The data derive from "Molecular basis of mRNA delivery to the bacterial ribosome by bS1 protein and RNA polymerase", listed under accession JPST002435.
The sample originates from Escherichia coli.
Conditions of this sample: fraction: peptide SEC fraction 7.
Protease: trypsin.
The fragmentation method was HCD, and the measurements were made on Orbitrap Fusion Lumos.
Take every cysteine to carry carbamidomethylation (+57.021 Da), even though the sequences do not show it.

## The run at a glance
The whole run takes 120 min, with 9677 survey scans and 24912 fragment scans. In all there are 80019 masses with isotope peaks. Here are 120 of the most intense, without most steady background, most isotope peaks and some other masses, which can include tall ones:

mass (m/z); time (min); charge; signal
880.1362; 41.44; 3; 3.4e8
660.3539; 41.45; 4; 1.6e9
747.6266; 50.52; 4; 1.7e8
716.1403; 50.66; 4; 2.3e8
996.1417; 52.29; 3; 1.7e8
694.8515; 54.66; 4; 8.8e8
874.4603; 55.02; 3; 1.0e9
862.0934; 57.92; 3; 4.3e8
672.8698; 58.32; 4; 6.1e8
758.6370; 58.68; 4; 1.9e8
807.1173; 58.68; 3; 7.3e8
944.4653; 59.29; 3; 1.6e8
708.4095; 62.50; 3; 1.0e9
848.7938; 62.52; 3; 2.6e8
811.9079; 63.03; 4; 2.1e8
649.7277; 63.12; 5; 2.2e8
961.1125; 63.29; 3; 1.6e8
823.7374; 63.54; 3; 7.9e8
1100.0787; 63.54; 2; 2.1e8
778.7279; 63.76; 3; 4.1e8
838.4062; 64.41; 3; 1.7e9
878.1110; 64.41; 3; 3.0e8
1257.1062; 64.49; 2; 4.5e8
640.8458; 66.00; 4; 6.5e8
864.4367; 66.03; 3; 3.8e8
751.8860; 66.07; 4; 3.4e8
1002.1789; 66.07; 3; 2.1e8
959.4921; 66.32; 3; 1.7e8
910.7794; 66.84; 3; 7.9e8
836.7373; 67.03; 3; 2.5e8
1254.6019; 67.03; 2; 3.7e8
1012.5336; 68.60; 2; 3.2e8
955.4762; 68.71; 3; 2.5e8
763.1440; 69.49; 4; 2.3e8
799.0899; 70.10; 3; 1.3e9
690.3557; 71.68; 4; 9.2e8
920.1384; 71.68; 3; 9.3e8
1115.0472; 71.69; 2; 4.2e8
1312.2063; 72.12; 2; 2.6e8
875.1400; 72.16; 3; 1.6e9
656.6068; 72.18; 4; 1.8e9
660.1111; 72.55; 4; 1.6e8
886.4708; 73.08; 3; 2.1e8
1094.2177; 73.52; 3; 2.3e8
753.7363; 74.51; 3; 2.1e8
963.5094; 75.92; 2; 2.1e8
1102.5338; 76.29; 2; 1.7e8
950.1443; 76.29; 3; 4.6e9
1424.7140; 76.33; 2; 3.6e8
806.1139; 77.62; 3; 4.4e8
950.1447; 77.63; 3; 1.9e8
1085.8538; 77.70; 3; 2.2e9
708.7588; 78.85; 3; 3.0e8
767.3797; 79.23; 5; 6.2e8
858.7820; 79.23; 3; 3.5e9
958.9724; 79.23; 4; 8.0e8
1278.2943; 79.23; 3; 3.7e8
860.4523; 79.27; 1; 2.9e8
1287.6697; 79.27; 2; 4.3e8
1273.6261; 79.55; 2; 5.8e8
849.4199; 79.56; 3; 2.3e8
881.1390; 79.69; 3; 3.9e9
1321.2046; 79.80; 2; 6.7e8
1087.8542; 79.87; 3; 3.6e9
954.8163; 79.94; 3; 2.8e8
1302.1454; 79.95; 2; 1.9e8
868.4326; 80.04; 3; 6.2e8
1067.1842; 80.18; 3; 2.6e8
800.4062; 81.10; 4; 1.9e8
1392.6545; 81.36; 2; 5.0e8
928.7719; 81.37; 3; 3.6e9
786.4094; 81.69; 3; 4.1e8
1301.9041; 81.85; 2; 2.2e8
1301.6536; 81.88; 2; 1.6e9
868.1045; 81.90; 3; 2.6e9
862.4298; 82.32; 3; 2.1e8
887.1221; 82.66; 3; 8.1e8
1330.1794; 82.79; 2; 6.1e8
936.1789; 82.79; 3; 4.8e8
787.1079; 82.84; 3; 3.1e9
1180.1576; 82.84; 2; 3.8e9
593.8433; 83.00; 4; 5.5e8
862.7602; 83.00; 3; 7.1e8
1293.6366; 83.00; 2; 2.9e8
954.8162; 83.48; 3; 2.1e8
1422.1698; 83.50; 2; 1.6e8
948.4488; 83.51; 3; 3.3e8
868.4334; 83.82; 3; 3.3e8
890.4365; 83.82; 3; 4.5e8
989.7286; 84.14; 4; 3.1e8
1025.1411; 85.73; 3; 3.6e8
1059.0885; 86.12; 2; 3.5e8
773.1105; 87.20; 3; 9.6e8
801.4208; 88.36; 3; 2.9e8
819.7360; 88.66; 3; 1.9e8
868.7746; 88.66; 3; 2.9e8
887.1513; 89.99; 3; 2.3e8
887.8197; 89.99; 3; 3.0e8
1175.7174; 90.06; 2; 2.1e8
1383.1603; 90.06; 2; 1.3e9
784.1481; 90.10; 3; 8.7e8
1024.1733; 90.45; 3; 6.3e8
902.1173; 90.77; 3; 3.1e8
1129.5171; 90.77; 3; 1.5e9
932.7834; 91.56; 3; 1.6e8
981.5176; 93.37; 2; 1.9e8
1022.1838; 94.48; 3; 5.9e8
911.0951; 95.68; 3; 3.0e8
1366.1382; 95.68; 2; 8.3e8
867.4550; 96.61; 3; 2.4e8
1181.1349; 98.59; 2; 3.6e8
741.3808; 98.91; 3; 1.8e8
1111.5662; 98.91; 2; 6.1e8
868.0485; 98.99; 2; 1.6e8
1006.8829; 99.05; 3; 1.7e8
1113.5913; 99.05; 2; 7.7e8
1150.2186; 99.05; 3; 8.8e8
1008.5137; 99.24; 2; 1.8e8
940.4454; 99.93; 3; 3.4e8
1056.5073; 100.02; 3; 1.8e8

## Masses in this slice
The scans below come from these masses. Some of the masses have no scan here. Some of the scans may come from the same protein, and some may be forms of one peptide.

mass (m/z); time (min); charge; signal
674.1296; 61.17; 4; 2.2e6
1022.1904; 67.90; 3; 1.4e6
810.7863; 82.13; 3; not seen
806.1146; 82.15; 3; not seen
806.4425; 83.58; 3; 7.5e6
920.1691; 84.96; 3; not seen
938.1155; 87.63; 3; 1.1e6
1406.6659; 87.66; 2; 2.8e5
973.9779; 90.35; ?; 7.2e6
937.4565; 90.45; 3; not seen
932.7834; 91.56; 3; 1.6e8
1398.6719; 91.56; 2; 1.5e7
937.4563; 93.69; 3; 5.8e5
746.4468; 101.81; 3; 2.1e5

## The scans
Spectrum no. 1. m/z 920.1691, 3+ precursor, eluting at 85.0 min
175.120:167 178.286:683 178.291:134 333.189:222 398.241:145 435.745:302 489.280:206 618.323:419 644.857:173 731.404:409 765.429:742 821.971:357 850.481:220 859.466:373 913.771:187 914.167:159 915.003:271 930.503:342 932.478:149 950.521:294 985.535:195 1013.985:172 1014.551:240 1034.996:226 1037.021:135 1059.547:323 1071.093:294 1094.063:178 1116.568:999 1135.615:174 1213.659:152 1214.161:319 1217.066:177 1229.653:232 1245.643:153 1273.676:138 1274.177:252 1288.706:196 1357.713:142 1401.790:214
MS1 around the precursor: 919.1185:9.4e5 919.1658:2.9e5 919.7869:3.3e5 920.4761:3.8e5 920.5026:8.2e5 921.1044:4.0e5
Possible sequences:
1. LVNAVQQDVHAILQLGEAQIEK(+27.99)SAR (90%)
Protein: RNA polymerase-associated protein RapA (rapA, P60241)
Peak identities: 175.120 y1, 333.189 y3, 489.280 y4, 618.323 y5, 731.404 y6, 859.466 y7, 930.503 y8, 1059.547 y9, 1116.568 y10, 1229.653 y11, 1357.713 y12, 1273.676 y23++, 398.241 b4, 1288.706 b12, 644.857 b12++, 1401.790 b13, 765.429 b14++, 821.971 b15++, 850.481 b16++, 915.003 b17++, 950.521 b18++, 1014.551 b19++, 1071.093 b20++, 1135.615 b21++, 1213.659 b22++, 914.167 precursor-H2O+++, 1214.161 b22++ isotope, 1274.177 y23++ isotope

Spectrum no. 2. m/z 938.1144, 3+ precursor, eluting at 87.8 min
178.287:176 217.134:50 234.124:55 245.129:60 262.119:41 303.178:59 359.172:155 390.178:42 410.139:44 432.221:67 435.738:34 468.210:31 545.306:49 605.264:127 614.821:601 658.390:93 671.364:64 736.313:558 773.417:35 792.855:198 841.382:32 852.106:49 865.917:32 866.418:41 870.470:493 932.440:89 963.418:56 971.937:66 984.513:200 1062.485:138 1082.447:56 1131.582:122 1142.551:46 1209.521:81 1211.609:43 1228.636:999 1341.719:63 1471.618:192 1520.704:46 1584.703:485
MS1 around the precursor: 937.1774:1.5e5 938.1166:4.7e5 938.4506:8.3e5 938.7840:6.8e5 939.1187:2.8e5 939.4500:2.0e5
Possible sequences:
1. NFQFASHMVM(+15.99)FDLPFNPDLLEQR (99%)
Protein: RNA polymerase-associated protein RapA (rapA, P60241)
Peak identities: 303.178 y2, 432.221 y3, 545.306 y4, 658.390 y5, 773.417 y6, 870.470 y7, 435.738 y7++, 984.513 y8, 1131.582 y9, 1228.636 y10, 614.821 y10++, 1341.719 y11, 671.364 y11++, 262.119 b2, 390.178 b3, 963.418 b8, 1062.485 b9, 1209.521 b10, 605.264 b10++, 1471.618 b12, 736.313 b12++, 1584.703 b13, 792.855 b13++, 841.382 b14++, 971.937 b16++, 1211.609 y10-NH3, 1520.704 b13-CH4SO, 234.124 a2, 932.440 precursor-NH3+++, 217.134 int PF-CO, 245.129 int PF, 359.172 int PFN, 410.139 int M(+15.99)FD

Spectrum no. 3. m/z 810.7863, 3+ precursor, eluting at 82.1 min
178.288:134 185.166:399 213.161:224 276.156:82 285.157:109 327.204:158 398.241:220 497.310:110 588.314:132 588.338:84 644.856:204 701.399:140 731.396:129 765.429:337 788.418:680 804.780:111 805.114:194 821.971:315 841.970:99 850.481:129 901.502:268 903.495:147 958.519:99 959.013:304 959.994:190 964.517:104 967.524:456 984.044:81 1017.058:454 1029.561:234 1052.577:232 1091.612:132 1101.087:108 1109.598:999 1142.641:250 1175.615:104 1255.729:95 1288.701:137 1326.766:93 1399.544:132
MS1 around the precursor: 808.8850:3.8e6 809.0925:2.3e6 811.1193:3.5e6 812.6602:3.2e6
Compared with scan 1, this peptide measures about 328.15 Da lighter. Recurring here: that scan's b4, b12, b12++, b14++, b15++ and b16++. Moved by the same mass, divided by the ion's charge: scan 1's y9 to 731.396 (y6 here), y10 to 788.418 (y7 here), y11 to 901.502 (y8 here), y12 to 1029.561 (y9 here), y23++ to 1109.598 (y20++ here).
Possible sequences:
1. LVNAVQQDVHAILQLGE(+14.02)AQIEK (90%)
Protein: RNA polymerase-associated protein RapA (rapA, P60241)
Peak identities: 276.156 y2, 588.338 y5, 731.396 y6, 788.418 y7, 901.502 y8, 1029.561 y9, 1142.641 y10, 1255.729 y11, 1326.766 y12, 903.495 y16++, 1017.058 y18++, 1052.577 y19++, 1109.598 y20++, 213.161 b2, 327.204 b3, 398.241 b4, 497.310 b5, 967.524 b9, 1175.615 b11, 588.314 b11++, 1288.701 b12, 644.856 b12++, 701.399 b13++, 765.429 b14++, 821.971 b15++, 850.481 b16++, 958.519 y17-H2O++, 959.013 y17-NH3++, 1101.087 y20-NH3++, 841.970 b16-NH3++, 185.166 a2, 804.780 precursor-H2O+++, 805.114 precursor-NH3+++, 285.157 int VNA

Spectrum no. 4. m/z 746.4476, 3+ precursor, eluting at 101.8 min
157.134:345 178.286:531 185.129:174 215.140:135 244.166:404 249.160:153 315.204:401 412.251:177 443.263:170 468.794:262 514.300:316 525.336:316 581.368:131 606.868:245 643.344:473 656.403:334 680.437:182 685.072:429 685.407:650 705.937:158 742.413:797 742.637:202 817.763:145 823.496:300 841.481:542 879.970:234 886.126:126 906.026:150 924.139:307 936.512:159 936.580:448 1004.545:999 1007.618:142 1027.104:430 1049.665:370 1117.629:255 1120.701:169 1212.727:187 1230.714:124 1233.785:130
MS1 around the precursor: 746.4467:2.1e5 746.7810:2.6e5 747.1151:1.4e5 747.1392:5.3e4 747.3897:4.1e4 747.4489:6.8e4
Possible sequences:
1. ALPVGTLLVE(+14.02)LIYVVEAQAPK (80%)
Protein: RNA polymerase-associated protein RapA (rapA, P60241), if the peptide is right
Peak identities: 244.166 y2, 315.204 y3, 443.263 y4, 514.300 y5, 643.344 y6, 742.413 y7, 841.481 y8, 1004.545 y9, 1117.629 y10, 1230.714 y11, 1027.104 y19++, 685.072 y19+++, 185.129 b2, 1007.618 b10, 1120.701 b11, 1233.785 b12, 157.134 a2, 215.140 int TL, 581.368 int PVGTLL, 685.407 y19+++ isotope

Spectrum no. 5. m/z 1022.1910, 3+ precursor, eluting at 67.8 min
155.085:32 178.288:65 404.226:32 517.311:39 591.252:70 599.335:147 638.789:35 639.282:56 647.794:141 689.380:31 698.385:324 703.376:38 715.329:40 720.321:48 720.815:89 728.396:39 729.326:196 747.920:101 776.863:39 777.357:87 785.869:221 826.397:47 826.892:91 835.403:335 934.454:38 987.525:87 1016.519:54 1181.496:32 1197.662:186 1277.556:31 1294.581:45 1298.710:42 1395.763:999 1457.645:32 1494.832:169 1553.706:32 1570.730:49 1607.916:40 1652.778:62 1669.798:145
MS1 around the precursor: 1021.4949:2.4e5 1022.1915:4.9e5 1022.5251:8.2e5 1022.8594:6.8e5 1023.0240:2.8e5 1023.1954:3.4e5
Possible sequences:
1. QHQSADNSQGQLYIVPTPIGNLADITQR (90%)
Protein: Ribosomal RNA small subunit methyltransferase I (rsmI, P67088)
Peak identities: 404.226 y3, 517.311 y4, 703.376 y6, 987.525 y9, 1197.662 y11, 599.335 y11++, 1298.710 y12, 1395.763 y13, 698.385 y13++, 1494.832 y14, 747.920 y14++, 1607.916 y15, 1181.496 b11, 591.252 b11++, 1294.581 b12, 647.794 b12++, 1457.645 b13, 729.326 b13++, 1570.730 b14, 785.869 b14++, 1669.798 b15, 835.403 b15++, 934.454 b17++, 689.380 y13-H2O++, 1277.556 b12-NH3, 638.789 b12-H2O++, 639.282 b12-NH3++, 720.321 b13-H2O++, 720.815 b13-NH3++, 1553.706 b14-NH3, 776.863 b14-H2O++, 777.357 b14-NH3++, 1652.778 b15-NH3, 826.397 b15-H2O++, 826.892 b15-NH3++, 1016.519 precursor-NH3+++

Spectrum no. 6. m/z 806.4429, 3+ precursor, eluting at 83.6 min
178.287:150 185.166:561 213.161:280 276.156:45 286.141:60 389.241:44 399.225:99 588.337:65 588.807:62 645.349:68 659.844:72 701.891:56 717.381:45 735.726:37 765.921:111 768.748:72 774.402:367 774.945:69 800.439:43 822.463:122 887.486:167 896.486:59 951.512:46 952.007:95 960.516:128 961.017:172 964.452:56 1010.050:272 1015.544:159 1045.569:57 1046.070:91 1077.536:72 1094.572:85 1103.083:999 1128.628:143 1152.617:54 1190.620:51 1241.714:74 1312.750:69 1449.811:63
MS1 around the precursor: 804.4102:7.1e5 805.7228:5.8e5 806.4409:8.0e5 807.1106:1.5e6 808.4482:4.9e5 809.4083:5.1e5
Relative to scan 3, the neutral mass is about 13.03 Da lighter. The peaks in common include scan 3's b2, y2 and y5. Shifted by that mass, divided by the ion's charge: scan 3's y20++ to 1103.083.
Possible sequences:
1. LVN(+0.98)AVQQDVHAILQLGEAQIEK (98%)
Protein: RNA polymerase-associated protein RapA (rapA, P60241)
Peak identities: 276.156 y2, 389.241 y3, 588.337 y5, 717.381 y6, 774.402 y7, 887.486 y8, 1015.544 y9, 1128.628 y10, 1241.714 y11, 1312.750 y12, 1449.811 y13, 774.945 y14++, 896.486 y16++, 960.516 y17++, 1010.050 y18++, 1045.569 y19++, 1103.083 y20++, 735.726 y20+++, 1152.617 y21++, 768.748 y21+++, 213.161 b2, 399.225 b4, 588.807 b11++, 645.349 b12++, 701.891 b13++, 765.921 b14++, 822.463 b15++, 951.512 y17-H2O++, 952.007 y17-NH3++, 1094.572 y20-NH3++, 185.166 a2, 800.439 precursor-H2O+++, 286.141 int VN(+0.98)A, 961.017 y17++ isotope, 1046.070 y19++ isotope

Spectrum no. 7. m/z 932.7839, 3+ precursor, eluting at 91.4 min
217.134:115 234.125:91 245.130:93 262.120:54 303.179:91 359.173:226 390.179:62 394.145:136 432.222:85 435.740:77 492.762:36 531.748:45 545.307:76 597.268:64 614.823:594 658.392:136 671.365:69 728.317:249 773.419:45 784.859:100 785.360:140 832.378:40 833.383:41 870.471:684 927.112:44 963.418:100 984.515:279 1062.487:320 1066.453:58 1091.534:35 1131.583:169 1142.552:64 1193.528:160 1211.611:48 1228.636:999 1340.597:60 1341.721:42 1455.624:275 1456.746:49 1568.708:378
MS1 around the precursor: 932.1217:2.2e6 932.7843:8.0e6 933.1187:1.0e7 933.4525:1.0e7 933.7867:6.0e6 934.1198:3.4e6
Relative to scan 2, the neutral mass is about 15.99 Da lighter. The peaks in common include that scan's y7, y7++, y8, y9, y10, y10++, y11 and y11++. Shifted by that mass, divided by the ion's charge: scan 2's b10 to 1193.528, b10++ to 597.268, b12 to 1455.624, b12++ to 728.317, b13 to 1568.708.
Possible sequences:
1. NFQFASHMVMFDLPFNPDLLEQR (99%)
Protein: RNA polymerase-associated protein RapA (rapA, P60241)
Peak identities: 303.179 y2, 432.222 y3, 545.307 y4, 658.392 y5, 773.419 y6, 870.471 y7, 435.740 y7++, 984.515 y8, 492.762 y8++, 1131.583 y9, 1228.636 y10, 614.823 y10++, 1341.721 y11, 671.365 y11++, 1456.746 y12, 262.120 b2, 390.179 b3, 832.378 b7, 963.418 b8, 1062.487 b9, 531.748 b9++, 1193.528 b10, 597.268 b10++, 1340.597 b11, 1455.624 b12, 728.317 b12++, 1568.708 b13, 784.859 b13++, 833.383 b14++, 1211.611 y10-NH3, 234.125 a2, 927.112 precursor-NH3+++, 217.134 int PF-CO, 245.130 int PF, 359.173 int PFN, 394.145 int MFD, 785.360 b13++ isotope

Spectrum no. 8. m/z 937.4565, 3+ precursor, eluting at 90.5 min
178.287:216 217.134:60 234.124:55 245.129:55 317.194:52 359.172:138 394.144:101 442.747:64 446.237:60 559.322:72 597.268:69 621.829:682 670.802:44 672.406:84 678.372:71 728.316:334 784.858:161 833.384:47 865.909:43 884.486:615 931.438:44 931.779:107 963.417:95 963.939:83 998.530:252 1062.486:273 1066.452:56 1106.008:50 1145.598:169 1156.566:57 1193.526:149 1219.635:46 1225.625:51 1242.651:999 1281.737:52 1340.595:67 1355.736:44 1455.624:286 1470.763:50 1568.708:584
Possible sequences:
1. NFQFASHMVMFDLPFNPDLLE(+14.02)QR (45%)
2. NFQFASHMVMFDLPFNPDLLEQR(+14.02) (45%)
Same sequence; the site is what is uncertain.
Protein: RNA polymerase-associated protein RapA (rapA, P60241)
Peak identities for the first candidate: 446.237 y3, 559.322 y4, 672.406 y5, 884.486 y7, 442.747 y7++, 998.530 y8, 1145.598 y9, 1242.651 y10, 621.829 y10++, 1355.736 y11, 678.372 y11++, 1470.763 y12, 963.417 b8, 1062.486 b9, 1193.526 b10, 597.268 b10++, 1340.595 b11, 670.802 b11++, 1455.624 b12, 728.316 b12++, 1568.708 b13, 784.858 b13++, 833.384 b14++, 963.939 b16++, 1225.625 y10-NH3, 234.124 a2, 931.779 precursor-NH3+++, 217.134 int PF-CO, 245.129 int PF, 359.172 int PFN, 394.144 int MFD

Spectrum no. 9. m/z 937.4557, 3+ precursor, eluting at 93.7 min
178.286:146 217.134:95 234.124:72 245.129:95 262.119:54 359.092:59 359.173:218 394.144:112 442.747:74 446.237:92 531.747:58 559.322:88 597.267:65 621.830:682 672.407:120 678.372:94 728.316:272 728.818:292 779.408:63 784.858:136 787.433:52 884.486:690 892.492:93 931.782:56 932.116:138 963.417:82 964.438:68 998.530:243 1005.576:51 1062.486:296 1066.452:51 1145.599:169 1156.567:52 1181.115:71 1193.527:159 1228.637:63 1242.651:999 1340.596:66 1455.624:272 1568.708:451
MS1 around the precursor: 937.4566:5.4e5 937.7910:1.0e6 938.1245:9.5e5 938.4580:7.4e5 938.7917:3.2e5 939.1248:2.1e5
Relative to scan 7, this peptide measures about 14.02 Da heavier. Recurring here: scan 7's b9++, b10, b10++, b11, b12, b12++, b13 and b13++. Moved by the same mass: that scan's y3 to 446.237, y4 to 559.322, y5 to 672.407, y6 to 787.433, y7 to 884.486.
Possible sequences:
1. NFQFASHMVMFDLPFNPDLLE(+14.02)QR (85%)
Protein: RNA polymerase-associated protein RapA (rapA, P60241)
Peak identities: 446.237 y3, 559.322 y4, 672.407 y5, 787.433 y6, 884.486 y7, 442.747 y7++, 998.530 y8, 1145.599 y9, 1242.651 y10, 621.830 y10++, 678.372 y11++, 262.119 b2, 963.417 b8, 1062.486 b9, 531.747 b9++, 1193.527 b10, 597.267 b10++, 1340.596 b11, 1455.624 b12, 728.316 b12++, 1568.708 b13, 784.858 b13++, 234.124 a2, 931.782 precursor-NH3+++, 217.134 int PF-CO, 245.129 int PF, 359.173 int PFN, 394.144 int MFD, 728.818 b12++ isotope, 932.116 precursor-NH3+++ isotope

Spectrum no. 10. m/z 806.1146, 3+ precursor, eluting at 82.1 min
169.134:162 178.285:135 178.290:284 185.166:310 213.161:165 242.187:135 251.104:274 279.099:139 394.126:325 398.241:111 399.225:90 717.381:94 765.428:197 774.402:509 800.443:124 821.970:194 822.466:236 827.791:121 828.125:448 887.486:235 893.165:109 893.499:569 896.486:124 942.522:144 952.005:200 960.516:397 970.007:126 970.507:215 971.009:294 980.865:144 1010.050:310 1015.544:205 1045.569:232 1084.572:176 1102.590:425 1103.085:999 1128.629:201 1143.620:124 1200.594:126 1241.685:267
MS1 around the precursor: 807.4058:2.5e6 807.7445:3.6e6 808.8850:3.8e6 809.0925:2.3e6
Relative to scan 6, the neutral mass is about 0.98 Da lighter. The peaks in common include that scan's y7, y8, y9, y10, y16++, y17++, y18++ and y19++. Moved by the same mass, divided by the ion's charge: scan 6's b4 to 398.241, b14++ to 765.428, b15++ to 821.970, y20++ to 1102.590.
Possible sequences:
1. LVNAVQQDVHAILQLGEAQIEK (90%)
Protein: RNA polymerase-associated protein RapA (rapA, P60241)
Peak identities: 717.381 y6, 774.402 y7, 887.486 y8, 1015.544 y9, 1128.629 y10, 896.486 y16++, 960.516 y17++, 1010.050 y18++, 1045.569 y19++, 1102.590 y20++, 213.161 b2, 398.241 b4, 765.428 b14++, 821.970 b15++, 952.005 y17-NH3++, 1143.620 y21-NH3++, 185.166 a2, 800.443 precursor-NH3+++, 822.466 b15++ isotope, 1103.085 y20++ isotope

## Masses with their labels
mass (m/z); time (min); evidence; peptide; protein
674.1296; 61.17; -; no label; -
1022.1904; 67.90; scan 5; QHQSADNSQGQLYIVPTPIGNLADITQR; rsmI
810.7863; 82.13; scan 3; LVNAVQQDVHAILQLGE(+14.02)AQIEK; rapA
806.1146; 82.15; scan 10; LVNAVQQDVHAILQLGEAQIEK; rapA
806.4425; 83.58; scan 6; LVN(+0.98)AVQQDVHAILQLGEAQIEK; rapA
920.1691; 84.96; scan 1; LVNAVQQDVHAILQLGEAQIEK(+27.99)SAR; rapA
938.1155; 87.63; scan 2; NFQFASHMVM(+15.99)FDLPFNPDLLEQR; rapA
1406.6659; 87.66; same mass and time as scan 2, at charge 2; NFQFASHMVM(+15.99)FDLPFNPDLLEQR; rapA
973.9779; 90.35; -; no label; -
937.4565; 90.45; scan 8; NFQFASHMVMFDLPFNPDLLE(+14.02)QR (site uncertain); rapA
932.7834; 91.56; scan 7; NFQFASHMVMFDLPFNPDLLEQR; rapA
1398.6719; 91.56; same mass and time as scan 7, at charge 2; NFQFASHMVMFDLPFNPDLLEQR; rapA
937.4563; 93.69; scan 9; NFQFASHMVMFDLPFNPDLLE(+14.02)QR; rapA
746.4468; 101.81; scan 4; ALPVGTLLVE(+14.02)LIYVVEAQAPK (uncertain); rapA, if the peptide is right

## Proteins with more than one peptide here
- Scans 1, 2, 3, 6, 7, 8, 9 and 10: 3 peptides of RNA polymerase-associated protein RapA (rapA, P60241). These scans cover residues 571-593 and 876-900 of its 968 residues. Scan 4 may belong here too.